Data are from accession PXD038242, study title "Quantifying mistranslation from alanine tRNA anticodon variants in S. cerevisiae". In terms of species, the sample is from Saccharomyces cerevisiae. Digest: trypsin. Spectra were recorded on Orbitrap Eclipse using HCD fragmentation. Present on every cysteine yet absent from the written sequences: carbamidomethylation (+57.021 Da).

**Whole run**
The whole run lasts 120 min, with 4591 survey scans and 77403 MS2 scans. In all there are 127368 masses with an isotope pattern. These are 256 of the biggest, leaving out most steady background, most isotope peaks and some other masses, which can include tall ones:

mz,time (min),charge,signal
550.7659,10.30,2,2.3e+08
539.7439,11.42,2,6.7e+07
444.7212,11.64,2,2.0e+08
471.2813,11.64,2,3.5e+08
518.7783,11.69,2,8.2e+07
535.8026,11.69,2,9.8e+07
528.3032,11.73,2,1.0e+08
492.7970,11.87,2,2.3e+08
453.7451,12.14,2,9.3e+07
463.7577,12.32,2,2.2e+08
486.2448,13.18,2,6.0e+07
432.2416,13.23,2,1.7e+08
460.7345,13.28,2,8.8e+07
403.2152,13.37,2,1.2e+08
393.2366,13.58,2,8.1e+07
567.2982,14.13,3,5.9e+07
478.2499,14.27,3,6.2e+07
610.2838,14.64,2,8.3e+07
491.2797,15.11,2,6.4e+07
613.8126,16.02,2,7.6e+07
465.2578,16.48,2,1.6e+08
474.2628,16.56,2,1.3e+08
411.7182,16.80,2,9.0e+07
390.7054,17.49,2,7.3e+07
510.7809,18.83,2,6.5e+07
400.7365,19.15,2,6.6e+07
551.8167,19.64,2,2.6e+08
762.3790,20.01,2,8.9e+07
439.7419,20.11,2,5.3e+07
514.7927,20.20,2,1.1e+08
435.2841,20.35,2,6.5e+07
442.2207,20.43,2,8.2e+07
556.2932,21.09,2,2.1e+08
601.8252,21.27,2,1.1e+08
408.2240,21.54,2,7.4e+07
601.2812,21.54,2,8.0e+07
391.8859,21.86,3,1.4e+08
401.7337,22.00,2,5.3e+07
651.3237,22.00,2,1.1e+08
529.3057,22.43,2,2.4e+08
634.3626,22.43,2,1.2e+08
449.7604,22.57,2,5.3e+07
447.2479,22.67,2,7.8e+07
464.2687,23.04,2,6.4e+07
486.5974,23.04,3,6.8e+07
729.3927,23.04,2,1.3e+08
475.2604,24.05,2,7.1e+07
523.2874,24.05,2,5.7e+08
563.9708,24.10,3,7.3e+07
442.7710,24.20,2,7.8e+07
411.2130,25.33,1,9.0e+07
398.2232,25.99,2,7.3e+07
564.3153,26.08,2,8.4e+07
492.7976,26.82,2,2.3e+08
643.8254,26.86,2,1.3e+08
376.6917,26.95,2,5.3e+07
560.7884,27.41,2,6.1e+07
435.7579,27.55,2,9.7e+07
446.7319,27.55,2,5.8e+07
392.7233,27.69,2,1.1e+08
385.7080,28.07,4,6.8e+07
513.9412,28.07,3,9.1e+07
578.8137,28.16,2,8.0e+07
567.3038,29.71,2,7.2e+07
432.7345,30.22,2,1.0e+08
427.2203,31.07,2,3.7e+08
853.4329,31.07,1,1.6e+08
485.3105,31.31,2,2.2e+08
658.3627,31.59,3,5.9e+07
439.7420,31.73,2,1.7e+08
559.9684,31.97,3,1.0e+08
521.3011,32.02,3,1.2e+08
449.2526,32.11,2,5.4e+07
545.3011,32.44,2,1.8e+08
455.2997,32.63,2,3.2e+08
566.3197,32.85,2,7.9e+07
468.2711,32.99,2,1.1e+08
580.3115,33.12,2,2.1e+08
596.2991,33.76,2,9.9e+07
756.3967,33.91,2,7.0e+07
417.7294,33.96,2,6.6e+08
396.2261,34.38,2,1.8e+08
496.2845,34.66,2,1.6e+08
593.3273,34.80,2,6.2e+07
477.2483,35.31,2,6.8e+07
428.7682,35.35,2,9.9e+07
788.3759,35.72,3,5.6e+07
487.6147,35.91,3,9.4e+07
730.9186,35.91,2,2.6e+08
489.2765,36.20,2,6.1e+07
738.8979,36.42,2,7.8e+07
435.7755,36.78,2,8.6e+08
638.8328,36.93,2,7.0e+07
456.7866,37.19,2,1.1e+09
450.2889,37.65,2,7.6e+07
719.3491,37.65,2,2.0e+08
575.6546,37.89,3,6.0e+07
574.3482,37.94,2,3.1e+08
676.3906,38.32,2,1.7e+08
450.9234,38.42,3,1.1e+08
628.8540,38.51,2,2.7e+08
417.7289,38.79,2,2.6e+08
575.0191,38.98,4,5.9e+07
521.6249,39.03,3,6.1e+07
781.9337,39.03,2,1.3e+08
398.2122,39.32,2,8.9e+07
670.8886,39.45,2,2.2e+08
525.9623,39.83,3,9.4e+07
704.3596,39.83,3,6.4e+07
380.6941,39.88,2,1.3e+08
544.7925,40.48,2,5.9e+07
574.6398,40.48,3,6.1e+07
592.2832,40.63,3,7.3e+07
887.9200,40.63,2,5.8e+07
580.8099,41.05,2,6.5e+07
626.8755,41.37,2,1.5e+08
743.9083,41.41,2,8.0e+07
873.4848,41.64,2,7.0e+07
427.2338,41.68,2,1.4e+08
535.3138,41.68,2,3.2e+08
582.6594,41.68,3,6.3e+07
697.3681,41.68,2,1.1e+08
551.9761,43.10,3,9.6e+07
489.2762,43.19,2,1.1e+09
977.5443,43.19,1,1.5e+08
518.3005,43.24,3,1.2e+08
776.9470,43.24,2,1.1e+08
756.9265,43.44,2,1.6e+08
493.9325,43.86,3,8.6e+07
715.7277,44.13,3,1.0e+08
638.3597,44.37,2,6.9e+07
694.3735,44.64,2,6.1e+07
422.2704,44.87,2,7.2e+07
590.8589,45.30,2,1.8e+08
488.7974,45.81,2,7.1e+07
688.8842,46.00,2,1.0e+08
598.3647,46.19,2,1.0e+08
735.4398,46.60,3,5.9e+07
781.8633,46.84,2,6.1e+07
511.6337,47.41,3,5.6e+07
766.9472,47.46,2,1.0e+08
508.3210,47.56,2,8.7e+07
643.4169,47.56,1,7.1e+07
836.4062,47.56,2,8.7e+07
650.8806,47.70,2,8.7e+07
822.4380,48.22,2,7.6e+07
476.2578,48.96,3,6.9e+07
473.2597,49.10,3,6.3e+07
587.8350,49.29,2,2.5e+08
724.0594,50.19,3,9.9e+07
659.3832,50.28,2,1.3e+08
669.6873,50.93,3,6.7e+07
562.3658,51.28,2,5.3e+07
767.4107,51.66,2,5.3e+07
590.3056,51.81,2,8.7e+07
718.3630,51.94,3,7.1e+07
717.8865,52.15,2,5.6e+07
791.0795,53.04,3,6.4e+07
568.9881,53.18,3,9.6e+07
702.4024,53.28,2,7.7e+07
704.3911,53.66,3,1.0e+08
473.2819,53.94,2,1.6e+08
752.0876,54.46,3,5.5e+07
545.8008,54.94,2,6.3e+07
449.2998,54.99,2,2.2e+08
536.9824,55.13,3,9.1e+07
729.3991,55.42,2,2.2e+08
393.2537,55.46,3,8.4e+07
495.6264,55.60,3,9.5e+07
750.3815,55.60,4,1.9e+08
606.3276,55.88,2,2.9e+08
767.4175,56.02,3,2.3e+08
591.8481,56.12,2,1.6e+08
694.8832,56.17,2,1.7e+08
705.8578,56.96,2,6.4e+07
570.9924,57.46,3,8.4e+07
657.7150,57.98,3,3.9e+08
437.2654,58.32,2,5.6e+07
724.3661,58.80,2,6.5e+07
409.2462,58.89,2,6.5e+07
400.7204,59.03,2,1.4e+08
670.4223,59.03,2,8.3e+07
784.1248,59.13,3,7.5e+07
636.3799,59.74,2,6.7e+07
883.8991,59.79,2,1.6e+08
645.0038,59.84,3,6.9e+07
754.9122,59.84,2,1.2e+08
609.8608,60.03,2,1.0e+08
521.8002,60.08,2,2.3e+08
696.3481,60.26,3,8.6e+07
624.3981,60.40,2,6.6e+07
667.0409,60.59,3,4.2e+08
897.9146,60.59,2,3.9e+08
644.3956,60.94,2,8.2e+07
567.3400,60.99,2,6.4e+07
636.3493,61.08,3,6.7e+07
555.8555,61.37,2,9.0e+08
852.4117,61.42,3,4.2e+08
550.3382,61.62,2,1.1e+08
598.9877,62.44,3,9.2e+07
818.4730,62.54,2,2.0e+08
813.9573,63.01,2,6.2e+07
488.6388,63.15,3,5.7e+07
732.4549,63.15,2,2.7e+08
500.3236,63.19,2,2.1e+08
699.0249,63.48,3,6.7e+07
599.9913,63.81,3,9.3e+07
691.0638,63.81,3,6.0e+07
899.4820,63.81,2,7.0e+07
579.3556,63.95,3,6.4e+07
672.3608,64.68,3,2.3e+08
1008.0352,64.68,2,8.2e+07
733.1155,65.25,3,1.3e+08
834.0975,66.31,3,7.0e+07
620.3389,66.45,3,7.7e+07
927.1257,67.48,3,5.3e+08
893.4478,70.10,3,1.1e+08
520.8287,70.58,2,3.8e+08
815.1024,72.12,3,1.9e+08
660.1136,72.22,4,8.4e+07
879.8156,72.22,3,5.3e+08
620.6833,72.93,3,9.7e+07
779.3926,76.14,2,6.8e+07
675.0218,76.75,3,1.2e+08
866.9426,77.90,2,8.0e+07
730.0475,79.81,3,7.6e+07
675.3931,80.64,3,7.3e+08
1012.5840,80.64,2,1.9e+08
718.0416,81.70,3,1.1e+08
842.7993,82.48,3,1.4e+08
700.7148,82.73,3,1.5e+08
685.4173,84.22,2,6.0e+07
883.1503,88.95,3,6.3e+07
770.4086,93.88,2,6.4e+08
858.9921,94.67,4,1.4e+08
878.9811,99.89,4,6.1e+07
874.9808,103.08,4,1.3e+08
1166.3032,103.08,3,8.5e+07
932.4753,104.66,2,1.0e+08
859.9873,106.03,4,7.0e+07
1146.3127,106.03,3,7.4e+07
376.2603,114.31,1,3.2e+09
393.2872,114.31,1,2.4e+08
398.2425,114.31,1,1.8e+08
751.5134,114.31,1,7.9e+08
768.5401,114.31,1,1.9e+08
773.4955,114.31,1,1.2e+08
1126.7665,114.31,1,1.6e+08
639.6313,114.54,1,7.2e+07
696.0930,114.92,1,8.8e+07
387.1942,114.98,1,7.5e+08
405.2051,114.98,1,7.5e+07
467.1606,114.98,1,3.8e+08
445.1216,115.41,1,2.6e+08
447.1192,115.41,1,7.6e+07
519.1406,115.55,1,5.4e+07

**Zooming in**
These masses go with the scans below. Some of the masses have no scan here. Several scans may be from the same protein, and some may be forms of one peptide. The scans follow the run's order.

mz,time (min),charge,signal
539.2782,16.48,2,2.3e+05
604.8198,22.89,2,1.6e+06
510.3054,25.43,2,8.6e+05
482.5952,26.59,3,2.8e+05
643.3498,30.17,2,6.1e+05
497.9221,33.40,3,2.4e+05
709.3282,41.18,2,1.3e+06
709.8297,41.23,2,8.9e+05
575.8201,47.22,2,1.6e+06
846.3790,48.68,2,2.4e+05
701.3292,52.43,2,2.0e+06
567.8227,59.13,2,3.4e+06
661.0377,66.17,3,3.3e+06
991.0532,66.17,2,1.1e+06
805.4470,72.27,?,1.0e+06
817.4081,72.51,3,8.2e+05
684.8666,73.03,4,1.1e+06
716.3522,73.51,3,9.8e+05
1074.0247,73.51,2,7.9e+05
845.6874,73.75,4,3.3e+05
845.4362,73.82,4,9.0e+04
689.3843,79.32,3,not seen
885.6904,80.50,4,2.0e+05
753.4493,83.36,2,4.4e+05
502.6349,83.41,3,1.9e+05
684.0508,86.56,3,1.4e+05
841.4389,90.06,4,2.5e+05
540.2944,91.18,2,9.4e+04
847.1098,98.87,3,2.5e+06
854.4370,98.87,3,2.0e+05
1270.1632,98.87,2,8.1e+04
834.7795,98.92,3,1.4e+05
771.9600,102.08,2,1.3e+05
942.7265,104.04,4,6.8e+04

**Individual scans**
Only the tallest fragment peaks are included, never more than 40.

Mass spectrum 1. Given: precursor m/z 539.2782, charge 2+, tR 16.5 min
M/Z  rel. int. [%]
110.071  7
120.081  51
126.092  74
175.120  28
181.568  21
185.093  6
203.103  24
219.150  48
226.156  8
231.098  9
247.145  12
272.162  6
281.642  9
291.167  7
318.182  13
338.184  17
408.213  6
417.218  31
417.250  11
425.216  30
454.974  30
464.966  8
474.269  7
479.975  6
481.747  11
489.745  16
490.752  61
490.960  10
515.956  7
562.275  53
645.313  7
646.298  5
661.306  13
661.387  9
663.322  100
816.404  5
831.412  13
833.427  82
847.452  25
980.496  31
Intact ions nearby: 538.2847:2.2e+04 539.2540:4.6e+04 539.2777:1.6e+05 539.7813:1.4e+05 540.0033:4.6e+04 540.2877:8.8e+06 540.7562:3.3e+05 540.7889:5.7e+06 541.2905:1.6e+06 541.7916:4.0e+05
Top candidate: TEGESK(ac)LSGK (prob. 0.25)
Ions assigned: 126.092 -> imm. K(ac)-NH3 | 203.103 -> a2 | 231.098 -> b2 | 291.167 -> y3 | 661.387 -> y6 | 847.452 -> y8

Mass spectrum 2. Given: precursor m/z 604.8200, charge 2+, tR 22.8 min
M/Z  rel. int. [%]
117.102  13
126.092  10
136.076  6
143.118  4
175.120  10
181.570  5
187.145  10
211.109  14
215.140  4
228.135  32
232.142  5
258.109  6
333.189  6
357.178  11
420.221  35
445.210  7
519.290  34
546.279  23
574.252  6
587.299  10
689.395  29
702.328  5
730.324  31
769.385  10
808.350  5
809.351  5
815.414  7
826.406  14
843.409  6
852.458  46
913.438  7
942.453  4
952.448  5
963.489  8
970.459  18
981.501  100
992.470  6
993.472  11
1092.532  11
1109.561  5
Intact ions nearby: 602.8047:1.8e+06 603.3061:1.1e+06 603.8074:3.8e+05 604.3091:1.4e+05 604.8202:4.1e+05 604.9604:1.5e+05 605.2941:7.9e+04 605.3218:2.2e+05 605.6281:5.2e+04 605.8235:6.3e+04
Top candidate: VQEYK(ac)VSTGR (prob. 0.99)
Ions assigned: 126.092 -> imm. K(ac)-NH3 | 136.076 -> imm. Y | 143.118 -> imm. K(ac) | 175.120 -> y1 | 211.109 -> b2-NH3 | 228.135 -> b2 | 232.142 -> y2 | 258.109 -> internal QE | 333.189 -> y3 | 357.178 -> b3 | 420.221 -> y4 | 519.290 -> y5 | 546.279 -> y9-H2O^2 | 689.395 -> y6 | 852.458 -> y7 | 963.489 -> y8-H2O | 981.501 -> y8 | 1092.532 -> y9-NH3 | 1109.561 -> y9

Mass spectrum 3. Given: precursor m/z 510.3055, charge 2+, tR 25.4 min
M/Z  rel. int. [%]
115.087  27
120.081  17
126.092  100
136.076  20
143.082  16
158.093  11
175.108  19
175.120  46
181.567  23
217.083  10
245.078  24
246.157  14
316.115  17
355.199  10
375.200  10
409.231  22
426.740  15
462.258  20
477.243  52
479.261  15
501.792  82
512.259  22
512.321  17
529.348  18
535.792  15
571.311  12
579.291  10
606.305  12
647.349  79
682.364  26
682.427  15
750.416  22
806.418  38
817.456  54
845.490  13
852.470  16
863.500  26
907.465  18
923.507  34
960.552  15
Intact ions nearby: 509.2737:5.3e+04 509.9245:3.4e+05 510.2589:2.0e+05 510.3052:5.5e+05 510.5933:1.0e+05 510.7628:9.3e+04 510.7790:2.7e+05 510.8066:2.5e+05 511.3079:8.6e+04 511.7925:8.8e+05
Top candidate: RLLEK(ac)YR (prob. 0.99)
Ions assigned: 126.092 -> imm. K(ac)-NH3 | 136.076 -> imm. Y | 158.093 -> y1-NH3 | 175.120 -> y1 | 501.792 -> precursor-NH3^2 | 512.321 -> b4 | 682.427 -> b5 | 750.416 -> y5 | 845.490 -> b6 | 863.500 -> y6

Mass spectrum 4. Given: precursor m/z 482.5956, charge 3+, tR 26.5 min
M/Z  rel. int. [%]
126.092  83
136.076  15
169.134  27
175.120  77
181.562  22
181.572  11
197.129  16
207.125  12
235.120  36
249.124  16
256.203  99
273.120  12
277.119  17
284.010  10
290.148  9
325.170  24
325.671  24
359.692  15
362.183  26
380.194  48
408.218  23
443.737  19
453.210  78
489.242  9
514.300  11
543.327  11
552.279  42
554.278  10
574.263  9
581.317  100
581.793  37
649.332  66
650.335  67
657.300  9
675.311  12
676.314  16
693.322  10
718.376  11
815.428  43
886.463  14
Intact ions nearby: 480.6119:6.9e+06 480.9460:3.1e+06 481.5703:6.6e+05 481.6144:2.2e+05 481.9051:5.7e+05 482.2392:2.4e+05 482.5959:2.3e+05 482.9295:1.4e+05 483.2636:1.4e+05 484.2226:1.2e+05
Top candidate: K(ac)IFEAPHPHATR (prob. 0.99)
Ions assigned: 126.092 -> imm. K(ac)-NH3 | 175.120 -> y1 | 256.203 -> a2 | 359.692 -> y6^2 | 408.218 -> y7^2 | 443.737 -> y8^2 | 581.317 -> y5 | 581.793 -> y10^2 | 718.376 -> y6 | 815.428 -> y7 | 886.463 -> y8

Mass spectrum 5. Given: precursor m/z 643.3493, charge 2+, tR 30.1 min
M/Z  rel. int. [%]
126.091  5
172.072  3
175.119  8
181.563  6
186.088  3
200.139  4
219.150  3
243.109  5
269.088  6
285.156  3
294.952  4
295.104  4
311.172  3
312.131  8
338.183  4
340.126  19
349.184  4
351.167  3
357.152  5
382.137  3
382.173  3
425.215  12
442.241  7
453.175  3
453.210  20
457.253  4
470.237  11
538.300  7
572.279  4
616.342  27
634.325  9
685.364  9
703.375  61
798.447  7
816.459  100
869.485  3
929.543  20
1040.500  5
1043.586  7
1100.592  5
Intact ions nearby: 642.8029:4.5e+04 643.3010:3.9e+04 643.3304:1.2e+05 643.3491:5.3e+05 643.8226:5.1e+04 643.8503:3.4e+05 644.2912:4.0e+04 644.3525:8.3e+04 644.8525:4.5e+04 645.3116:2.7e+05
Top candidate: GGAGNIISPK(ac)SSR (prob. 0.99)
Ions assigned: 126.091 -> imm. K(ac)-NH3 | 172.072 -> internal GN | 175.119 -> y1 | 186.088 -> b3 | 243.109 -> b4 | 285.156 -> internal GNI | 340.126 -> b5-NH3 | 349.184 -> y3 | 357.152 -> b5 | 442.241 -> a6 | 453.210 -> b6-NH3 | 470.237 -> b6 | 616.342 -> y5 | 685.364 -> y6-H2O | 703.375 -> y6 | 798.447 -> y7-H2O | 816.459 -> y7 | 929.543 -> y8 | 1043.586 -> y9

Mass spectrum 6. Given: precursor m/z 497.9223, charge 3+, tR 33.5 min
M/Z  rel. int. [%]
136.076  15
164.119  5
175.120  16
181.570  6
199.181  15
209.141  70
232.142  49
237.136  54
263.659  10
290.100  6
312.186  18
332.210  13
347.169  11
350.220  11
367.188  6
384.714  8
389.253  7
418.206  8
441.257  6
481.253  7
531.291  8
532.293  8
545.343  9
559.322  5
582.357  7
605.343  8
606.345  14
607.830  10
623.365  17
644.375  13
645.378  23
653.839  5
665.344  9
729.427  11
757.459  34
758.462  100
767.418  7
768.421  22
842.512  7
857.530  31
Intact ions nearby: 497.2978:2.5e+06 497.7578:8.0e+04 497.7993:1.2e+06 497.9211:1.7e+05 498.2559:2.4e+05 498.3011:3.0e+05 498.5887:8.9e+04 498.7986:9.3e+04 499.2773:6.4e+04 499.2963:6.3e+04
Top candidate: GGAGNIFHDPHLTR (prob. 0.90)
Ions assigned: 175.120 -> y1 | 263.659 -> y4^2 | 312.186 -> y5^2 | 389.253 -> y3 | 623.365 -> y5 | 653.839 -> y11^2

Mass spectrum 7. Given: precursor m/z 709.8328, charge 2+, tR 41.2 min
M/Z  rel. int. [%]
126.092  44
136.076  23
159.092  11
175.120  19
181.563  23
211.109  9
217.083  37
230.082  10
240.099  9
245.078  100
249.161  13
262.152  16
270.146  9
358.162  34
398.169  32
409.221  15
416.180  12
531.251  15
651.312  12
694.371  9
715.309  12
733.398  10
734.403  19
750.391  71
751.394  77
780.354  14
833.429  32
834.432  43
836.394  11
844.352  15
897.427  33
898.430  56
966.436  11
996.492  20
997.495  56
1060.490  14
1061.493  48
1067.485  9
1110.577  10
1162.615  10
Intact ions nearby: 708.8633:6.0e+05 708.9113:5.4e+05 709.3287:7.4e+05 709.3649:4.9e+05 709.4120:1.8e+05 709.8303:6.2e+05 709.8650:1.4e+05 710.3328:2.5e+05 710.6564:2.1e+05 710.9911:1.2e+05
Top candidate: DELYM(ox)GNK(ac)FSR isolated at M+1 (prob. 0.99)
Ions assigned: 126.092 -> imm. K(ac)-NH3 | 136.076 -> imm. Y | 175.120 -> y1 | 217.083 -> a2 | 245.078 -> b2 | 262.152 -> y2 | 358.162 -> b3 | 409.221 -> y3 | 750.391 -> y6 | 751.394 -> y6 13C | 833.429 -> y7-CH4SO | 834.432 -> y7-CH4SO 13C | 897.427 -> y7 | 898.430 -> y7 13C | 996.492 -> y8-CH4SO | 997.495 -> y8-CH4SO 13C | 1060.490 -> y8 | 1061.493 -> y8 13C

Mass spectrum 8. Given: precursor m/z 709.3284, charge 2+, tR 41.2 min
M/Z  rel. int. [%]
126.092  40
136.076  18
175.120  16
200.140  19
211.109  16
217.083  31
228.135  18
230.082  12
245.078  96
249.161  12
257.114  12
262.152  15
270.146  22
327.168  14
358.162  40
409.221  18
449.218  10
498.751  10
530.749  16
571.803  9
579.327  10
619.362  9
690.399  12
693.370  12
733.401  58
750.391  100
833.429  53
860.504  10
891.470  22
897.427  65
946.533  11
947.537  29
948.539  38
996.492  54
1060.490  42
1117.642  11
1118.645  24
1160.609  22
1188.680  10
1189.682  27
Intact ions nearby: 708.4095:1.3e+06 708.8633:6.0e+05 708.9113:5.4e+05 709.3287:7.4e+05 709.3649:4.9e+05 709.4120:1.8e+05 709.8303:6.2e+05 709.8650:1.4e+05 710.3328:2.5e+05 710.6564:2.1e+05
Top candidate: DELYM(ox)GNK(ac)FSR (prob. 0.99)
Ions assigned: 126.092 -> imm. K(ac)-NH3 | 136.076 -> imm. Y | 175.120 -> y1 | 217.083 -> a2 | 245.078 -> b2 | 262.152 -> y2 | 358.162 -> b3 | 409.221 -> y3 | 449.218 -> y7^2 | 498.751 -> y8-CH4SO^2 | 530.749 -> y8^2 | 579.327 -> y4 | 693.370 -> y5 | 750.391 -> y6 | 833.429 -> y7-CH4SO | 897.427 -> y7 | 996.492 -> y8-CH4SO | 1060.490 -> y8

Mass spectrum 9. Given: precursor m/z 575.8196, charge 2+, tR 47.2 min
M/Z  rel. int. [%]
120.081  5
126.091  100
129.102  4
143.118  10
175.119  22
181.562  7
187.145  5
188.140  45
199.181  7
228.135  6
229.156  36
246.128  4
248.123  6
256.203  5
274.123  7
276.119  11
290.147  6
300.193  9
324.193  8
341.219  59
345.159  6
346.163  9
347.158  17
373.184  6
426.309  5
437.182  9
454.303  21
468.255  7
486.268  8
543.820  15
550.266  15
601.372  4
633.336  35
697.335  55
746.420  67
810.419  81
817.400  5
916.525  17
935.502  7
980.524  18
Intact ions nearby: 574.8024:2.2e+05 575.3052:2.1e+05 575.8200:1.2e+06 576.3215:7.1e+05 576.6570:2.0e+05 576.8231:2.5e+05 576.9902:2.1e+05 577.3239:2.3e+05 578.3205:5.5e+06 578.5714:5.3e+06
Top candidate: K(ac)K(ac)IFLM(ox)DR (prob. 0.90)
Ions assigned: 120.081 -> imm. F | 126.091 -> imm. K(ac)-NH3 | 143.118 -> a1 | 175.119 -> y1 | 290.147 -> y2 | 324.193 -> b2-NH3 | 341.219 -> b2 | 373.184 -> y3-CH4SO | 426.309 -> a3 | 437.182 -> y3 | 454.303 -> b3 | 486.268 -> y4-CH4SO | 543.820 -> precursor-CH4SO^2 | 550.266 -> y4 | 601.372 -> b4 | 633.336 -> y5-CH4SO | 697.335 -> y5 | 746.420 -> y6-CH4SO | 810.419 -> y6 | 916.525 -> y7-CH4SO | 980.524 -> y7

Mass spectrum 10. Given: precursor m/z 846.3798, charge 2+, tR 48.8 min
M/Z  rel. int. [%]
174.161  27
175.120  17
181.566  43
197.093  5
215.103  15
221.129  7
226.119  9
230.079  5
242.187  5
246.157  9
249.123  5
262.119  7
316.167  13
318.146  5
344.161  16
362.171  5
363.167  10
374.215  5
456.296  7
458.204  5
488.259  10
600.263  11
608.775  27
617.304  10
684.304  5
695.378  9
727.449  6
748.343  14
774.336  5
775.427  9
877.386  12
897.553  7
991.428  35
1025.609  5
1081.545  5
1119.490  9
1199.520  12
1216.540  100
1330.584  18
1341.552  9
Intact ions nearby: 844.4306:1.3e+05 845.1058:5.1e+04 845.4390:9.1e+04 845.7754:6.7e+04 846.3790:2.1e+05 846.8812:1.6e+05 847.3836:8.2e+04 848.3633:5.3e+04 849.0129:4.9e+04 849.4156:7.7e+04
Top candidate: (ac)-ATFNPQNEMENQAR (prob. 0.99)
Ions assigned: 175.120 -> y1 | 197.093 -> b2-H2O | 215.103 -> b2 | 221.129 -> internal TF-CO | 226.119 -> internal PQ | 246.157 -> y2 | 249.123 -> internal TF | 262.119 -> internal FN | 344.161 -> b3-H2O | 362.171 -> b3 | 363.167 -> internal TFN | 374.215 -> y3 | 458.204 -> b4-H2O | 488.259 -> y4 | 608.775 -> y10^2 | 617.304 -> y5 | 684.304 -> b6-NH3 | 748.343 -> y6 | 877.386 -> y7 | 991.428 -> y8 | 1119.490 -> y9 | 1199.520 -> y10-NH3 | 1216.540 -> y10 | 1330.584 -> y11

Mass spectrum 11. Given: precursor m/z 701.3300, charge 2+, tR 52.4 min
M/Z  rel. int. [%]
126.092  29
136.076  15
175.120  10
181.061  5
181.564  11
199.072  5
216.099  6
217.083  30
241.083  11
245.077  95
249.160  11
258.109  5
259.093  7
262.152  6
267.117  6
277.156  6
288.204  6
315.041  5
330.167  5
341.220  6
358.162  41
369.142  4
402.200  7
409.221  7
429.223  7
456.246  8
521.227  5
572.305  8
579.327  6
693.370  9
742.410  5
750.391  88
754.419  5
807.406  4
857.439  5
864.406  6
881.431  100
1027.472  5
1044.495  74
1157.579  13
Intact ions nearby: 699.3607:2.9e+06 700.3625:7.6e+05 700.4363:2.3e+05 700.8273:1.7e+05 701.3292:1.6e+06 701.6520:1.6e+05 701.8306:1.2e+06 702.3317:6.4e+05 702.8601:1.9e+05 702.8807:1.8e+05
Relative to scan 8, this peptide measures about 16.00 Da lighter. The peaks in common include scan 8's b2, b3, y1, y2, y3, y4, y5 and y6. Moved by the same mass: that scan's y7 to 881.431, y8 to 1044.495.
Top candidate: DELYMGNK(ac)FSR (prob. 0.99)
Ions assigned: 126.092 -> imm. K(ac)-NH3 | 136.076 -> imm. Y | 175.120 -> y1 | 217.083 -> a2 | 245.077 -> b2 | 249.160 -> internal LY-CO | 262.152 -> y2 | 277.156 -> internal LY | 330.167 -> a3 | 358.162 -> b3 | 409.221 -> y3 | 521.227 -> b4 | 579.327 -> y4 | 693.370 -> y5 | 750.391 -> y6 | 864.406 -> y7-NH3 | 881.431 -> y7 | 1027.472 -> y8-NH3 | 1044.495 -> y8 | 1157.579 -> y9

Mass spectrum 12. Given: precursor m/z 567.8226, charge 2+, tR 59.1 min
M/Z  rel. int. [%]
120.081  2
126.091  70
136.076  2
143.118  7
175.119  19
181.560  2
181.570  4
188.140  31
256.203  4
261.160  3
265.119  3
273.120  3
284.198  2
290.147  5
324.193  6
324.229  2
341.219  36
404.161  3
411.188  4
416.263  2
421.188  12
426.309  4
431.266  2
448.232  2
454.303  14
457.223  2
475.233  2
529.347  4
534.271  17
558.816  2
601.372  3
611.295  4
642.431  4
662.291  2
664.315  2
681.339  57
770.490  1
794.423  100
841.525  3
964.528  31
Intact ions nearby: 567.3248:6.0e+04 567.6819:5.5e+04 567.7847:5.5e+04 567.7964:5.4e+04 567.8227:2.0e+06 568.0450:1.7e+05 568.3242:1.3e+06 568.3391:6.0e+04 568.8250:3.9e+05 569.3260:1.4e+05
Against scan 9, the neutral mass is about 15.99 Da lighter. Shared peaks include that scan's b2, b3, b4, y1 and y2. Shifted by that mass: that scan's y3 to 421.188, y4 to 534.271, y5 to 681.339, y6 to 794.423, y7 to 964.528.
Top candidate: K(ac)K(ac)IFLMDR (prob. 0.90)
Ions assigned: 120.081 -> imm. F | 126.091 -> imm. K(ac)-NH3 | 143.118 -> a1 | 175.119 -> y1 | 256.203 -> internal K(ac)I-CO | 261.160 -> internal IF | 273.120 -> y2-NH3 | 284.198 -> internal K(ac)I | 290.147 -> y2 | 324.193 -> b2-NH3 | 341.219 -> b2 | 404.161 -> y3-NH3 | 421.188 -> y3 | 426.309 -> a3 | 431.266 -> internal K(ac)IF | 454.303 -> b3 | 534.271 -> y4 | 558.816 -> precursor-H2O^2 | 601.372 -> b4 | 664.315 -> y5-NH3 | 681.339 -> y5 | 794.423 -> y6 | 964.528 -> y7

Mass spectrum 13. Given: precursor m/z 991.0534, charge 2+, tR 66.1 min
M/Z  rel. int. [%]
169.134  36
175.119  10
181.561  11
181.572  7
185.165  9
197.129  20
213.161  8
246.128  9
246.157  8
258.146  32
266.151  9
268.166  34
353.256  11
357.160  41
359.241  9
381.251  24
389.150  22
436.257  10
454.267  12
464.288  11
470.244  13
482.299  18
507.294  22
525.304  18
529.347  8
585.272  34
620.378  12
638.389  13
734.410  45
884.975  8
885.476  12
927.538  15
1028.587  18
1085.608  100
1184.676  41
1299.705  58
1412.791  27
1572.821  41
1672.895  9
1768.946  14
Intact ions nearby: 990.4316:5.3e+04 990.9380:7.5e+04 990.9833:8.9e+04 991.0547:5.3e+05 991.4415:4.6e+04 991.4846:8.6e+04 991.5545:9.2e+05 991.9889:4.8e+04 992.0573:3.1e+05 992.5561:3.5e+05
Top candidate: VLPVCLDVGTNNK(ac)K(ac)LAR (prob. 0.90)
Ions assigned: 169.134 -> internal PV-CO | 175.119 -> y1 | 185.165 -> a2 | 197.129 -> internal PV | 213.161 -> b2 | 246.157 -> y2 | 258.146 -> internal VGT | 357.160 -> internal PVC | 359.241 -> y3 | 389.150 -> internal CLD | 470.244 -> internal LPVC | 529.347 -> y4 | 585.272 -> internal PVCLD | 884.975 -> y15^2 | 885.476 -> y15^2 13C | 927.538 -> y7 | 1028.587 -> y8 | 1085.608 -> y9 | 1184.676 -> y10 | 1299.705 -> y11 | 1412.791 -> y12 | 1572.821 -> y13 | 1768.946 -> y15

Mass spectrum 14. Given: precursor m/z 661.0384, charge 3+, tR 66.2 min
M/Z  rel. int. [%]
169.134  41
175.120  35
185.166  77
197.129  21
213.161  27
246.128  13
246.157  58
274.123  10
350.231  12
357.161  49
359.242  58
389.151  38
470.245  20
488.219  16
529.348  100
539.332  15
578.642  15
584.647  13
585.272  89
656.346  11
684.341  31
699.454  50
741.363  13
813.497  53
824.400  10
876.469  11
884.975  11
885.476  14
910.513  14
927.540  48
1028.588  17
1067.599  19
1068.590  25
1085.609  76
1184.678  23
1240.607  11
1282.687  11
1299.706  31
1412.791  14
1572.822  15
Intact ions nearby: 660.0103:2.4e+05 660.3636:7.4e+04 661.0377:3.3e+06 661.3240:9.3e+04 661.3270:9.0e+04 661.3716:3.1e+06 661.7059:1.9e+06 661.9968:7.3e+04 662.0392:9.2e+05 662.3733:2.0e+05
Same neutral mass as scan 13, at another charge and at about the same time. The peaks in common include scan 13's y7, y8, y9, y10, y11, y12, y13 and y15^2.
Top candidate: VLPVCLDVGTNNK(ac)K(ac)LAR (prob. 0.90)
Ions assigned: 169.134 -> internal PV-CO | 175.120 -> y1 | 185.166 -> a2 | 197.129 -> internal PV | 213.161 -> b2 | 246.128 -> internal CL-CO | 246.157 -> y2 | 274.123 -> internal CL | 350.231 -> y5^2 | 357.161 -> internal PVC | 359.242 -> y3 | 389.151 -> internal CLD | 470.245 -> internal LPVC | 488.219 -> internal VCLD | 529.348 -> y4 | 585.272 -> internal PVCLD | 684.341 -> internal PVCLDV | 699.454 -> y5 | 813.497 -> y6 | 876.469 -> y15-NH3^2 | 884.975 -> y15^2 | 885.476 -> y15^2 13C | 910.513 -> y7-NH3 | 927.540 -> y7 | 1028.588 -> y8 | 1067.599 -> y9-H2O | 1068.590 -> y9-NH3 | 1085.609 -> y9 | 1184.678 -> y10 | 1282.687 -> y11-NH3 | 1299.706 -> y11 | 1412.791 -> y12 | 1572.822 -> y13

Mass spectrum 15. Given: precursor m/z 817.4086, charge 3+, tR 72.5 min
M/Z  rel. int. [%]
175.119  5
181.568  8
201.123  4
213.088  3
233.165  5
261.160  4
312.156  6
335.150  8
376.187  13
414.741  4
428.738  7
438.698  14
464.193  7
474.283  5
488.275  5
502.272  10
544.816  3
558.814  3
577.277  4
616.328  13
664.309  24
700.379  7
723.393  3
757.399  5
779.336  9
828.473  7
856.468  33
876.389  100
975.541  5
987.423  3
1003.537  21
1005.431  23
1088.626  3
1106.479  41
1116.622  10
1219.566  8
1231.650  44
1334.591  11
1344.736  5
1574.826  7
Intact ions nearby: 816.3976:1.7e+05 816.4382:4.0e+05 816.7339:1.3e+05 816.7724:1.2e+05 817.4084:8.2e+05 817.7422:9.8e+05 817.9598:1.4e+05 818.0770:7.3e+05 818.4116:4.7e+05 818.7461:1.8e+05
Top candidate: FRK(ac)PEGVFLDITEPDSIECR (prob. 0.95)
Ions assigned: 175.119 -> y1 | 201.123 -> internal SI | 213.088 -> internal PD | 233.165 -> internal FL-CO | 261.160 -> internal FL | 335.150 -> y2 | 376.187 -> internal FLD | 428.738 -> b7^2 | 438.698 -> y7^2 | 464.193 -> y3 | 474.283 -> b3 | 502.272 -> b8^2 | 558.814 -> b9^2 | 577.277 -> y4 | 616.328 -> b10^2 | 664.309 -> y5 | 700.379 -> b5 | 723.393 -> b12^2 | 757.399 -> b6 | 779.336 -> y6 | 828.473 -> a7 | 856.468 -> b7 | 876.389 -> y7 | 975.541 -> a8 | 987.423 -> y8-H2O | 1003.537 -> b8 | 1005.431 -> y8 | 1088.626 -> a9 | 1106.479 -> y9 | 1116.622 -> b9 | 1219.566 -> y10 | 1231.650 -> b10 | 1334.591 -> y11 | 1344.736 -> b11 | 1574.826 -> b13

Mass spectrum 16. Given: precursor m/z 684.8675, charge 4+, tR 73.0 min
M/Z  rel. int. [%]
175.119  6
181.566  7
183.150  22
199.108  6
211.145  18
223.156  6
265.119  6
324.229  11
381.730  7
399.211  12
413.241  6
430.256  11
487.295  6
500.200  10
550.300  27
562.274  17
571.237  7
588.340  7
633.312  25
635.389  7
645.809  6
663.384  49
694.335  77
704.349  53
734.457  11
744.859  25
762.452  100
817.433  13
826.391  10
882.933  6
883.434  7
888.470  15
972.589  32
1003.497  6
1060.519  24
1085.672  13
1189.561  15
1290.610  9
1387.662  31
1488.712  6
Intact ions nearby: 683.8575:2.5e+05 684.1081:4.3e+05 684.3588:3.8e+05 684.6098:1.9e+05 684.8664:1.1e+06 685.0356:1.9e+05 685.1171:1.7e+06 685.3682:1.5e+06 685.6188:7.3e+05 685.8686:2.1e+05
Top candidate: HIK(ac)ELVPIIYTPTEGDAIAAYSHR (prob. 0.95)
Ions assigned: 175.119 -> y1 | 183.150 -> internal PI-CO | 199.108 -> internal TP | 211.145 -> internal PI | 223.156 -> a2 | 265.119 -> internal YT | 324.229 -> internal PII | 381.730 -> b6^2 | 399.211 -> y3 | 413.241 -> internal IK(ac)E | 430.256 -> b7^2 | 487.295 -> internal PIIY | 500.200 -> internal PTEGD | 550.300 -> b4 | 562.274 -> y4 | 571.237 -> internal PTEGDA | 588.340 -> internal PIIYT | 633.312 -> y5 | 635.389 -> a5 | 645.809 -> y12^2 | 663.384 -> b5 | 694.335 -> y13^2 | 704.349 -> y6 | 734.457 -> a6 | 744.859 -> y14^2 | 762.452 -> b6 | 817.433 -> y7 | 826.391 -> y15^2 | 882.933 -> y16^2 | 883.434 -> y16^2 13C | 888.470 -> y8 | 972.589 -> b8 | 1003.497 -> y9 | 1060.519 -> y10 | 1085.672 -> b9 | 1189.561 -> y11 | 1290.610 -> y12 | 1387.662 -> y13 | 1488.712 -> y14

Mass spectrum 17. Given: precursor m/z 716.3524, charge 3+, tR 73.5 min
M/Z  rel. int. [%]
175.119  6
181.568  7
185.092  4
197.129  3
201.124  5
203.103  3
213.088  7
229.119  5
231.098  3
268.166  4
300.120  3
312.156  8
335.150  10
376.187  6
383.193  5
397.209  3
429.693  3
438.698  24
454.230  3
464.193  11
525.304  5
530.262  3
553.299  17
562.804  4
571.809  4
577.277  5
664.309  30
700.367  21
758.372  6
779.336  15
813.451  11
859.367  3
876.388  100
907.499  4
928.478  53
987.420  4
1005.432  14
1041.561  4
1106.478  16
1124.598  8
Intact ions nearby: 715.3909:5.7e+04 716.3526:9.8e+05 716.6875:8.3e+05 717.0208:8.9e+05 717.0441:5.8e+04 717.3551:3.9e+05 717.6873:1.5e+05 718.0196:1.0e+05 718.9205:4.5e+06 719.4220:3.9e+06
Against scan 15, the neutral mass is about 303.17 Da lighter. The peaks in common include scan 15's y3, y4, y5, y6, y7, y7^2, y8 and y9. Moved by the same mass: that scan's b5 to 397.209 (b3 here), b6 to 454.230 (b4 here), b7 to 553.299 (b5 here), b8 to 700.367 (b6 here), b9 to 813.451 (b7 here).
Top candidate: K(ac)PEGVFLDITEPDSIECR (prob. 0.65); alternatively (ac)-KPEGVFLDITEPDSIECR (prob. 0.35)
Ions assigned, taking the likeliest candidate: 175.119 -> y1 | 185.092 -> internal PD-CO | 201.124 -> internal SI | 203.103 -> internal TE-CO | 213.088 -> internal PD | 229.119 -> internal LD | 231.098 -> internal TE | 268.166 -> b2 | 300.120 -> internal PDS | 335.150 -> y2 | 376.187 -> internal FLD | 383.193 -> internal PEGV | 397.209 -> b3 | 429.693 -> y7-H2O^2 | 438.698 -> y7^2 | 454.230 -> b4 | 464.193 -> y3 | 525.304 -> a5 | 530.262 -> internal PEGVF | 553.299 -> b5 | 562.804 -> b10-H2O^2 | 571.809 -> b10^2 | 577.277 -> y4 | 664.309 -> y5 | 700.367 -> b6 | 779.336 -> y6 | 813.451 -> b7 | 859.367 -> y7-NH3 | 876.388 -> y7 | 928.478 -> b8 | 987.420 -> y8-H2O | 1005.432 -> y8 | 1041.561 -> b9 | 1106.478 -> y9 | 1124.598 -> b10-H2O

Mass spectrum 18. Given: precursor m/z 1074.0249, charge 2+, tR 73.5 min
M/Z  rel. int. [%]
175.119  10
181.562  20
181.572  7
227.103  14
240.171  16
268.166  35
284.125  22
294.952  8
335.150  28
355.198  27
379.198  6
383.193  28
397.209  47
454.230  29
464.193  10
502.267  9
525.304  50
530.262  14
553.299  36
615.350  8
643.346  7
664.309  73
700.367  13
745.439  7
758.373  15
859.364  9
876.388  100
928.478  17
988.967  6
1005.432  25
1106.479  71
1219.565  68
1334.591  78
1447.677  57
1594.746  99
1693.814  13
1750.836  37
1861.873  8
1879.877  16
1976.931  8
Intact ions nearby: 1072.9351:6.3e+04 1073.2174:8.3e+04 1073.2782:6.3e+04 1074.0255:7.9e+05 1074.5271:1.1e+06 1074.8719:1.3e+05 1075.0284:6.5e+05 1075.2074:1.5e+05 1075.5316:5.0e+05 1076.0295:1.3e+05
Compared with scan 15, the neutral mass is about 303.17 Da lighter. Recurring here: that scan's y2, y3, y5, y7, y8, y9, y10 and y11. Shifted by that mass: that scan's b5 to 397.209 (b3 here), b6 to 454.230 (b4 here), b7 to 553.299 (b5 here), b8 to 700.367 (b6 here), b10 to 928.478 (b8 here).
Top candidate: K(ac)PEGVFLDITEPDSIECR (prob. 0.99)
Ions assigned: 175.119 -> y1 | 227.103 -> internal PE | 240.171 -> a2 | 268.166 -> b2 | 284.125 -> internal PEG | 335.150 -> y2 | 379.198 -> b3-H2O | 383.193 -> internal PEGV | 397.209 -> b3 | 454.230 -> b4 | 464.193 -> y3 | 525.304 -> a5 | 530.262 -> internal PEGVF | 553.299 -> b5 | 643.346 -> internal PEGVFL | 664.309 -> y5 | 700.367 -> b6 | 859.364 -> y7-NH3 | 876.388 -> y7 | 928.478 -> b8 | 988.967 -> y17^2 | 1005.432 -> y8 | 1106.479 -> y9 | 1219.565 -> y10 | 1334.591 -> y11 | 1447.677 -> y12 | 1594.746 -> y13 | 1693.814 -> y14 | 1750.836 -> y15 | 1861.873 -> y16-H2O | 1879.877 -> y16 | 1976.931 -> y17

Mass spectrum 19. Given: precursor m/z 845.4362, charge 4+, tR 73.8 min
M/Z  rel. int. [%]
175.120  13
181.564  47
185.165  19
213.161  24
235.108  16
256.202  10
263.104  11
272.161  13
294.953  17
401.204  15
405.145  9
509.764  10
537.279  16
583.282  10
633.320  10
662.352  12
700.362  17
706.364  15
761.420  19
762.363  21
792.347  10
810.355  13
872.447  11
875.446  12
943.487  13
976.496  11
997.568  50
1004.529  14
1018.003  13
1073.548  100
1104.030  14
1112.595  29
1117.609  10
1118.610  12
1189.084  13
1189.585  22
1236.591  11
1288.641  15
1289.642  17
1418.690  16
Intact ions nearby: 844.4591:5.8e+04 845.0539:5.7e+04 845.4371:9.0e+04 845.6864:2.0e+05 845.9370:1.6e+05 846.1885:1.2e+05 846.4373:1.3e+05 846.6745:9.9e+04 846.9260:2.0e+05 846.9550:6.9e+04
Top candidate: VLIYGAGSAGLGIADQIVNHM(ox)VTHGVDK(ac)EEAR (prob. 0.60)
Ions assigned: 175.120 -> y1 | 185.165 -> a2 | 213.161 -> b2 | 583.282 -> y10-H2O^2 | 761.420 -> b8 | 1104.030 -> y19^2 | 1189.084 -> y21^2 | 1189.585 -> y21^2 13C

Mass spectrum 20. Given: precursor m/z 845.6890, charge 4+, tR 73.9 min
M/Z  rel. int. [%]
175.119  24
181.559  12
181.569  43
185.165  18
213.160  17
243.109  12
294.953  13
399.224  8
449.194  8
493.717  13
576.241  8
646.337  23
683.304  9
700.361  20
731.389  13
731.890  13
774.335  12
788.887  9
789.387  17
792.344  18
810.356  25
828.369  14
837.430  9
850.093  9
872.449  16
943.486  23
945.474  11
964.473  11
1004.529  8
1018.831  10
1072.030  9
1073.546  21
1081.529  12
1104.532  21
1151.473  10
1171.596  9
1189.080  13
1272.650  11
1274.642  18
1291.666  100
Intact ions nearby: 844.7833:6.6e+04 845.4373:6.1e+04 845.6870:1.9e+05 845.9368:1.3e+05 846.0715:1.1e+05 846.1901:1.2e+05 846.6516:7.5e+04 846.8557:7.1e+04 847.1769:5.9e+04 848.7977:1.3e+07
Top candidate: VLIYGAGSAGLGIADQIVNHM(ox)VTHGVDK(ac)EEAR isolated at M+1 (prob. 0.55)
Ions assigned: 175.119 -> y1 | 185.165 -> a2 | 213.160 -> b2 | 789.387 -> y6 | 945.474 -> y8 | 1189.080 -> y21^2

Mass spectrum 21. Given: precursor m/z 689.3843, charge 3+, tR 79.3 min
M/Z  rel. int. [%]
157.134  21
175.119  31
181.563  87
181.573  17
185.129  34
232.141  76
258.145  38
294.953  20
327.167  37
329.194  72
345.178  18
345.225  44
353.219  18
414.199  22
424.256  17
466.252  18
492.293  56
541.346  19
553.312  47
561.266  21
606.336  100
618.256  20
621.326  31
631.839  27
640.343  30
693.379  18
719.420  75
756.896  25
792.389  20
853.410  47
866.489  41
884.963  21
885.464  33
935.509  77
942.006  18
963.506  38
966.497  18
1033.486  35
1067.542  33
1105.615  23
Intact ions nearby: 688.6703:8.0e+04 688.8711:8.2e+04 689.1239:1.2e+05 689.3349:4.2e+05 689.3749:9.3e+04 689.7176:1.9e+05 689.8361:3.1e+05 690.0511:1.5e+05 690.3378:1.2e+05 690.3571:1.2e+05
Top candidate: IAISK(ac)LALM(ox)TLCGGIHPGR (prob. 0.99)
Ions assigned: 157.134 -> a2 | 175.119 -> y1 | 185.129 -> b2 | 232.141 -> y2 | 329.194 -> y3 | 466.252 -> y4 | 693.379 -> y7 | 853.410 -> y8 | 884.963 -> y16^2 | 885.464 -> y16^2 13C | 966.497 -> y9 | 1067.542 -> y10

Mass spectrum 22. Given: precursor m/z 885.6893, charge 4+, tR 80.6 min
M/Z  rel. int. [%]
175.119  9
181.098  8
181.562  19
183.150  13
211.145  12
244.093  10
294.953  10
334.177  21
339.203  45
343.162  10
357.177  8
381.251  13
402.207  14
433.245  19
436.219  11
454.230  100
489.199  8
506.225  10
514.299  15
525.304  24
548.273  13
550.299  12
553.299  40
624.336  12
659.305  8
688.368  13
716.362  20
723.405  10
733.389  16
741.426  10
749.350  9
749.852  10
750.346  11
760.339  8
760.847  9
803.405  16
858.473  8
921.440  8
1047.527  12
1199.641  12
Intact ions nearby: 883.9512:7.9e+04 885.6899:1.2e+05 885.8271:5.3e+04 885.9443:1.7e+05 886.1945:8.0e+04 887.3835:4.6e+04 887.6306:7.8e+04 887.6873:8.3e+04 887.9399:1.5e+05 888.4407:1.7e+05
Top candidate: LHEAVPADLM(ox)K(ac)WTNNN(deam)ALVATGSPFPPVDGYR (prob. 0.15); alternatively LHEAVPADLM(ox)K(ac)WTNN(deam)NALVATGSPFPPVDGYR (prob. 0.15); alternatively LHEAVPADLM(ox)K(ac)WTN(deam)NNALVATGSPFPPVDGYR (prob. 0.15)
Ions assigned, taking the likeliest candidate: 175.119 -> y1 | 402.207 -> y7^2 | 550.299 -> b5 | 716.362 -> b12-H2O^2 | 803.405 -> y7 | 1047.527 -> y9 | 1199.641 -> b11-CH4SO

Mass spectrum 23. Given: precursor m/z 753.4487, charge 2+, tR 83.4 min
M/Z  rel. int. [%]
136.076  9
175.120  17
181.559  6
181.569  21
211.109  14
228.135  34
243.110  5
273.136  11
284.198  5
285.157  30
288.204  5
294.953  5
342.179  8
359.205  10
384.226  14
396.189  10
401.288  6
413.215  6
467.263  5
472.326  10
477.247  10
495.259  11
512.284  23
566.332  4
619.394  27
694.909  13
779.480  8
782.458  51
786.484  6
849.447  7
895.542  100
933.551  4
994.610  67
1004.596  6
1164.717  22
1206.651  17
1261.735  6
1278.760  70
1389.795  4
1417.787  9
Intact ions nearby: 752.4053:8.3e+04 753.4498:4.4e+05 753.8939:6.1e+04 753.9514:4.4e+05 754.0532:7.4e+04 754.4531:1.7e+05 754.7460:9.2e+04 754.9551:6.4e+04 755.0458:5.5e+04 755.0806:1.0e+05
Top candidate: VQNK(ac)VLYFALIR (prob. 0.99)
Ions assigned: 136.076 -> imm. Y | 175.120 -> y1 | 211.109 -> b2-NH3 | 228.135 -> b2 | 243.110 -> internal QN | 285.157 -> internal NK(ac) | 288.204 -> y2 | 342.179 -> b3 | 384.226 -> internal NK(ac)V | 401.288 -> y3 | 413.215 -> internal QNK(ac) | 472.326 -> y4 | 495.259 -> b4-NH3 | 512.284 -> b4 | 619.394 -> y5 | 782.458 -> y6 | 895.542 -> y7 | 994.610 -> y8 | 1164.717 -> y9 | 1261.735 -> y10-NH3 | 1278.760 -> y10 | 1389.795 -> y11-NH3

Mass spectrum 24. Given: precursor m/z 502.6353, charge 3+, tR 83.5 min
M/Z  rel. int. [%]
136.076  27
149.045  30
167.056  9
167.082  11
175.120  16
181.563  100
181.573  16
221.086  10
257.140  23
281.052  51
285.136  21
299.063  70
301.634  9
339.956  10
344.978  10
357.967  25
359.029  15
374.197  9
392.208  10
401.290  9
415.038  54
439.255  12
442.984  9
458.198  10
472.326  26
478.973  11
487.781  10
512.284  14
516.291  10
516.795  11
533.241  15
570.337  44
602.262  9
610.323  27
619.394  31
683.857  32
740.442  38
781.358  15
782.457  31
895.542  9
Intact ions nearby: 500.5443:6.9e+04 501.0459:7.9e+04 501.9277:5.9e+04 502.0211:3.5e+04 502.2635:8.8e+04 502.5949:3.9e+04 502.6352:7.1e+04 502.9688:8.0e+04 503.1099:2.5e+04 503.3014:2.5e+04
Same neutral mass as scan 23, at another charge and at about the same time. Shared peaks include scan 23's b4, y1, y3, y4, y5, y6 and y7.
Top candidate: VQNK(ac)VLYFALIR (prob. 0.90); alternatively (ac)-VQNKVLYFALIR (prob. 0.10)
Ions assigned, taking the likeliest candidate: 136.076 -> imm. Y | 175.120 -> y1 | 401.290 -> y3 | 472.326 -> y4 | 512.284 -> b4 | 619.394 -> y5 | 782.457 -> y6 | 895.542 -> y7

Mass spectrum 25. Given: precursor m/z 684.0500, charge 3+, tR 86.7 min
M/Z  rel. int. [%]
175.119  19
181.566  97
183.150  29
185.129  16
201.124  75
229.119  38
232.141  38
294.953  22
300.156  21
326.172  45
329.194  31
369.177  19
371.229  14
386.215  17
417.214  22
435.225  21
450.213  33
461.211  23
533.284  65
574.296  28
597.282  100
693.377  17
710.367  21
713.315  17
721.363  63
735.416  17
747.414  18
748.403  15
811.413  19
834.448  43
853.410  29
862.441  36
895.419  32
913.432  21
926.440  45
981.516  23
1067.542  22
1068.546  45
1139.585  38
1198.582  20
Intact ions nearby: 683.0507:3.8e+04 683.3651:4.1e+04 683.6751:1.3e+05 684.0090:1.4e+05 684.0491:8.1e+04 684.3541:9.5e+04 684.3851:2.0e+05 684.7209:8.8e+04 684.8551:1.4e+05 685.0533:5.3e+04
Relative to scan 21, the neutral mass is about 16.00 Da lighter. The peaks in common include scan 21's b2, y1, y2, y3, y7, y8 and y10.
Top candidate: IAISK(ac)LALMTLCGGIHPGR (prob. 0.99)
Ions assigned: 175.119 -> y1 | 185.129 -> b2 | 232.141 -> y2 | 329.194 -> y3 | 693.377 -> y7 | 748.403 -> y14^2 | 853.410 -> y8 | 1067.542 -> y10 | 1198.582 -> y11

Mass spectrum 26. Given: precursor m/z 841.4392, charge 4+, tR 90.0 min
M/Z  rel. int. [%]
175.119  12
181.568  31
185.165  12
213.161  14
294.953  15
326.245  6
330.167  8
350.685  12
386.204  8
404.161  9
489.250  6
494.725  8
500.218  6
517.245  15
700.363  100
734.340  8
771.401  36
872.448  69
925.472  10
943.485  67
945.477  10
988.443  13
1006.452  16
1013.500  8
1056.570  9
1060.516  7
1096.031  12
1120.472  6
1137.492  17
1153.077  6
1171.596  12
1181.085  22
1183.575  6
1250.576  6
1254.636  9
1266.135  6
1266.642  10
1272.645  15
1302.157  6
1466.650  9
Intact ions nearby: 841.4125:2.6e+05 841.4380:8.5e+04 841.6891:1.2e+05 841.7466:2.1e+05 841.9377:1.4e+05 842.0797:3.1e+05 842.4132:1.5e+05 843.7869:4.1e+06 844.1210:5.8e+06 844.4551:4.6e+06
Top candidate: VLIYGAGSAGLGIADQIVNHMVTHGVDK(ac)EEAR (prob. 0.90)
Ions assigned: 175.119 -> y1 | 185.165 -> a2 | 213.161 -> b2 | 326.245 -> b3 | 1060.516 -> y18^2 | 1096.031 -> y19^2 | 1181.085 -> y21^2 | 1183.575 -> y10 | 1266.135 -> y23^2 | 1266.642 -> y23^2 13C

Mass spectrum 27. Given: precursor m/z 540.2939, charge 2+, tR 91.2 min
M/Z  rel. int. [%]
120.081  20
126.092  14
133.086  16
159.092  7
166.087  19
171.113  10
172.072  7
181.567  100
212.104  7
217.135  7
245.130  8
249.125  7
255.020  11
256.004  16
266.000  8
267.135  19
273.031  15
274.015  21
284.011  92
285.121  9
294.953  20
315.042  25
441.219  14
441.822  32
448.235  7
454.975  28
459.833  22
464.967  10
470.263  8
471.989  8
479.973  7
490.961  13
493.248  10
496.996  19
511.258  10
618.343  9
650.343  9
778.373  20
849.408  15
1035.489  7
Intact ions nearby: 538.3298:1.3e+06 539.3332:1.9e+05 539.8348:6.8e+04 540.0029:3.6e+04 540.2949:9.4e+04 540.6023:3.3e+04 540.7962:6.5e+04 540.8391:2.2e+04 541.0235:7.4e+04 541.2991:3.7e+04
Top candidate: VAIGEVPFTF (prob. 0.99)
Ions assigned: 120.081 -> imm. F | 166.087 -> y1 | 171.113 -> b2 | 249.125 -> y2-H2O | 267.135 -> y2 | 470.263 -> b5 | 493.248 -> y4-H2O | 511.258 -> y4 | 778.373 -> y7-H2O

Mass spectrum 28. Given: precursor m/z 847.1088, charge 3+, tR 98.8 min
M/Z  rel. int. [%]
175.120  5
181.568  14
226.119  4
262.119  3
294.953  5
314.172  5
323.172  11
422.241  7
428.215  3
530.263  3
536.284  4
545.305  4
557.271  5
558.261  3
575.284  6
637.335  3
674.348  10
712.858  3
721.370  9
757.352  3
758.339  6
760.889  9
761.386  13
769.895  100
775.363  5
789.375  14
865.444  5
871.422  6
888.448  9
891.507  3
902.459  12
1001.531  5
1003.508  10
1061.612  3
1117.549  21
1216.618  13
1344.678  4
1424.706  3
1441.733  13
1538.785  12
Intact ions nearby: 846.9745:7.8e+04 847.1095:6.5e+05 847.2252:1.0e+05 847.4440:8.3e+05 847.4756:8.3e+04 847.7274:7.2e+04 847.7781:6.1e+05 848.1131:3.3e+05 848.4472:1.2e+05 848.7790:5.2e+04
Top candidate: EAFNLEALLPPQVNTLDEQLER (prob. 0.99)
Ions assigned: 175.120 -> y1 | 226.119 -> internal PQ | 262.119 -> internal FN | 314.172 -> internal LEA | 323.172 -> internal PPQ | 422.241 -> internal PPQV | 428.215 -> internal NLEA | 536.284 -> internal PPQVN | 545.305 -> y4 | 557.271 -> b5-H2O | 558.261 -> b5-NH3 | 575.284 -> b5 | 637.335 -> internal PPQVNT | 674.348 -> y5 | 712.858 -> y12-NH3^2 | 721.370 -> y12^2 | 757.352 -> b7-H2O | 758.339 -> b7-NH3 | 760.889 -> y13-H2O^2 | 761.386 -> y13-NH3^2 | 769.895 -> y13^2 | 775.363 -> b7 | 789.375 -> y6 | 871.422 -> b8-NH3 | 888.448 -> b8 | 902.459 -> y7 | 1001.531 -> b9 | 1003.508 -> y8 | 1117.549 -> y9 | 1216.618 -> y10 | 1344.678 -> y11 | 1424.706 -> y12-NH3 | 1441.733 -> y12 | 1538.785 -> y13

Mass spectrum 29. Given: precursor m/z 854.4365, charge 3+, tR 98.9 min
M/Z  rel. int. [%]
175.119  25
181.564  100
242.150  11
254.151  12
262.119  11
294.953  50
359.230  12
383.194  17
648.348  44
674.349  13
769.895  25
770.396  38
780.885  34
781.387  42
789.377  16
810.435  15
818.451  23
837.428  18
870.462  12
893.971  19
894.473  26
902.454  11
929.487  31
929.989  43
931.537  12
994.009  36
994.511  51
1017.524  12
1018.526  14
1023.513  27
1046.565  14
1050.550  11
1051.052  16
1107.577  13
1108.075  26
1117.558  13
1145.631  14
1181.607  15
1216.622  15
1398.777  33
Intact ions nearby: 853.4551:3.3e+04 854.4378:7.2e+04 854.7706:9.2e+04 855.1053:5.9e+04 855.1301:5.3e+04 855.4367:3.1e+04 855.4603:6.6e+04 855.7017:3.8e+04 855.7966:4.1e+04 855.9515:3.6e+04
Top candidate: unknown

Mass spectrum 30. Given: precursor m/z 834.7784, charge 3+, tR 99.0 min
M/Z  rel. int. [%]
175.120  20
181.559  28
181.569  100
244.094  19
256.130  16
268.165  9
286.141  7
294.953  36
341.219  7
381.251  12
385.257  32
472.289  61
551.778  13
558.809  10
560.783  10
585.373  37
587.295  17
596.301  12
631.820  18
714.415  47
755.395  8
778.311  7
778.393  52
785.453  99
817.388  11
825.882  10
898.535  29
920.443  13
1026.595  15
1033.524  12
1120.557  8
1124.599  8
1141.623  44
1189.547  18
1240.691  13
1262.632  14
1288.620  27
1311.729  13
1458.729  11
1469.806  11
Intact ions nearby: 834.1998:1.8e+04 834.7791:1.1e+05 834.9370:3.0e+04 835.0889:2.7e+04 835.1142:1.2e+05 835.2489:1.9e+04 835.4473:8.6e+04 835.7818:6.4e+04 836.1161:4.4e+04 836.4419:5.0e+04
Top candidate: ATTITDK(ac)M(ox)ISAAVDQLAELSPLR (prob. 0.99)
Ions assigned: 175.120 -> y1 | 244.094 -> internal DQ | 256.130 -> b3-H2O | 286.141 -> internal DK(ac) | 385.257 -> y3 | 472.289 -> y4 | 551.778 -> b10-H2O^2 | 560.783 -> b10^2 | 585.373 -> y5 | 587.295 -> b11-H2O^2 | 596.301 -> b11^2 | 631.820 -> b12^2 | 714.415 -> y6 | 755.395 -> b7-H2O | 785.453 -> y7 | 898.535 -> y8 | 920.443 -> b8 | 1026.595 -> y9 | 1033.524 -> b9 | 1120.557 -> b10 | 1124.599 -> y10-NH3 | 1141.623 -> y10 | 1240.691 -> y11 | 1262.632 -> b12 | 1311.729 -> y12 | 1458.729 -> b14-H2O | 1469.806 -> y14

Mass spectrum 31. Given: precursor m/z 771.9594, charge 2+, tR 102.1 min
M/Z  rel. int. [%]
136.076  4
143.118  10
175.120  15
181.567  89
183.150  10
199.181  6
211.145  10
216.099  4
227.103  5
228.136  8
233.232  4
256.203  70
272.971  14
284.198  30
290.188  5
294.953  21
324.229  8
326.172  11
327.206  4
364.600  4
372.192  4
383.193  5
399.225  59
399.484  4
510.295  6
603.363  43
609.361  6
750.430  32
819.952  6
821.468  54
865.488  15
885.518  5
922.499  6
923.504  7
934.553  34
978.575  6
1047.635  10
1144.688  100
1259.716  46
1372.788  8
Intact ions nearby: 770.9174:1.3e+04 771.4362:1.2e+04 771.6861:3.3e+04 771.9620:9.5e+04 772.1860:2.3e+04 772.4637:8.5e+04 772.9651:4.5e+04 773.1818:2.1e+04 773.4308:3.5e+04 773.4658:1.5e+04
Top candidate: K(ac)LDPLLAFPAFLR (prob. 0.99)
Ions assigned: 143.118 -> a1 | 175.120 -> y1 | 183.150 -> internal PL-CO | 211.145 -> internal PL | 256.203 -> a2 | 284.198 -> b2 | 324.229 -> internal PLL | 326.172 -> internal LDP | 399.225 -> b3 | 510.295 -> b9-H2O^2 | 603.363 -> y5 | 609.361 -> b5 | 750.430 -> y6 | 821.468 -> y7 | 934.553 -> y8 | 1047.635 -> y9 | 1144.688 -> y10 | 1259.716 -> y11

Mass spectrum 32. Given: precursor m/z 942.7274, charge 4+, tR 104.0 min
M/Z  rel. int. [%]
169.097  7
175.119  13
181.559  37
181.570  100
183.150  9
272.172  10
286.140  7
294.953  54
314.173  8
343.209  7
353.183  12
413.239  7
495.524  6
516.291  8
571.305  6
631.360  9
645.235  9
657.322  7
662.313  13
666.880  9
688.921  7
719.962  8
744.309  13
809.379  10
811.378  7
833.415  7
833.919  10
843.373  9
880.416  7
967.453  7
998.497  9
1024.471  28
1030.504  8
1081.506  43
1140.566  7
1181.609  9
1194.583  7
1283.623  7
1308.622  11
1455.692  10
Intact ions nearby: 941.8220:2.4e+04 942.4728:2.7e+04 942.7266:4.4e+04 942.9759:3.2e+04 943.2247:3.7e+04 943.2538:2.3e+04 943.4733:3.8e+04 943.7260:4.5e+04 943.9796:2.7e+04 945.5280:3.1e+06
Top candidate: LTVEGAIECPLESFQLLNSPLFNK(ac)GSAFTQEER isolated at M+1 (prob. 0.90)
Ions assigned: 175.119 -> y1 | 286.140 -> internal VEG | 314.173 -> internal AIE | 571.305 -> b6 | 662.313 -> y5 | 809.379 -> y6 | 833.415 -> y14^2 | 833.919 -> y14^2 13C | 880.416 -> y7 | 967.453 -> y8 | 1024.471 -> y9 | 1194.583 -> y10 | 1283.623 -> y22-H2O^2 | 1308.622 -> y11 | 1455.692 -> y12

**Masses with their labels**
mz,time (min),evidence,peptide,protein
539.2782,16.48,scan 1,TEGESK(ac)LSGK (only a guess),"DPM1, if the peptide is right"
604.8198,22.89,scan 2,VQEYK(ac)VSTGR,PAR32
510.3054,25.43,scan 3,RLLEK(ac)YR,MAE1
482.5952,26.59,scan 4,K(ac)IFEAPHPHATR,MAE1
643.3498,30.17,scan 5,GGAGNIISPK(ac)SSR,PAR32
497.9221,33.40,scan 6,GGAGNIFHDPHLTR,PAR32
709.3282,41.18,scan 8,DELYM(ox)GNK(ac)FSR,MAE1
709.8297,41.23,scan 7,DELYM(ox)GNK(ac)FSR isolated at M+1,MAE1
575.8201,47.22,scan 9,K(ac)K(ac)IFLM(ox)DR,MAE1
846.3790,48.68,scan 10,(ac)-ATFNPQNEMENQAR,PAR32
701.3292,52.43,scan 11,DELYMGNK(ac)FSR,MAE1
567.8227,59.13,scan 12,K(ac)K(ac)IFLMDR,MAE1
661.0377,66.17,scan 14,VLPVCLDVGTNNK(ac)K(ac)LAR,MAE1
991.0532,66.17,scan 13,VLPVCLDVGTNNK(ac)K(ac)LAR,MAE1
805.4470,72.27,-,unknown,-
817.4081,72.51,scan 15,FRK(ac)PEGVFLDITEPDSIECR,MAE1
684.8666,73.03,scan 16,HIK(ac)ELVPIIYTPTEGDAIAAYSHR,MAE1
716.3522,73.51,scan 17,K(ac)PEGVFLDITEPDSIECR (site uncertain),MAE1
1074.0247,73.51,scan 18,K(ac)PEGVFLDITEPDSIECR,MAE1
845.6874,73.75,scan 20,VLIYGAGSAGLGIADQIVNHM(ox)VTHGVDK(ac)EEAR isolated at M+1 (uncertain),"MAE1, if the peptide is right"
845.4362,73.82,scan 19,VLIYGAGSAGLGIADQIVNHM(ox)VTHGVDK(ac)EEAR (uncertain),"MAE1, if the peptide is right"
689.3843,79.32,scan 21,IAISK(ac)LALM(ox)TLCGGIHPGR,MAE1
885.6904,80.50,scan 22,LHEAVPADLM(ox)K(ac)WTNNN(deam)ALVATGSPFPPVDGYR (only a guess),"MAE1, if the peptide is right"
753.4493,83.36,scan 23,VQNK(ac)VLYFALIR,MAE1
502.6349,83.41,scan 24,VQNK(ac)VLYFALIR (site uncertain),MAE1
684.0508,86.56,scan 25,IAISK(ac)LALMTLCGGIHPGR,MAE1
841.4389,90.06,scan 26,VLIYGAGSAGLGIADQIVNHMVTHGVDK(ac)EEAR,MAE1
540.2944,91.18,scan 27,VAIGEVPFTF,DPM1
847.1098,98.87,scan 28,EAFNLEALLPPQVNTLDEQLER,MAE1
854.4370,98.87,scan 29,unknown,-
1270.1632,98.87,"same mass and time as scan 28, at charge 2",EAFNLEALLPPQVNTLDEQLER,MAE1
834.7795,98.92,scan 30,ATTITDK(ac)M(ox)ISAAVDQLAELSPLR,MAE1
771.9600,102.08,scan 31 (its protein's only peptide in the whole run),K(ac)LDPLLAFPAFLR,SUR1 (rests on one peptide)
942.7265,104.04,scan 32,LTVEGAIECPLESFQLLNSPLFNK(ac)GSAFTQEER isolated at M+1,MAE1

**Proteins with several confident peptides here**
- Scans 2, 5, 6 and 10: 4 peptides of Protein PAR32 (PAR32, Q12515). These scans cover residues 2-25, 73-86 and 239-251 of its 295 residues.
- Scans 3, 4, 7, 8, 9, 11, 12, 13, 14, 15, 16, 17, 18, 21, 23, 24, 25, 26, 28, 30 and 32: 14 peptides of NAD-dependent malic enzyme, mitochondrial (MAE1, P36013). These scans cover residues 76-142, 165-176, 178-221, 255-301, 339-345, 382-421 and 556-578 of its 669 residues. Scans 19, 20 and 22 may belong here too.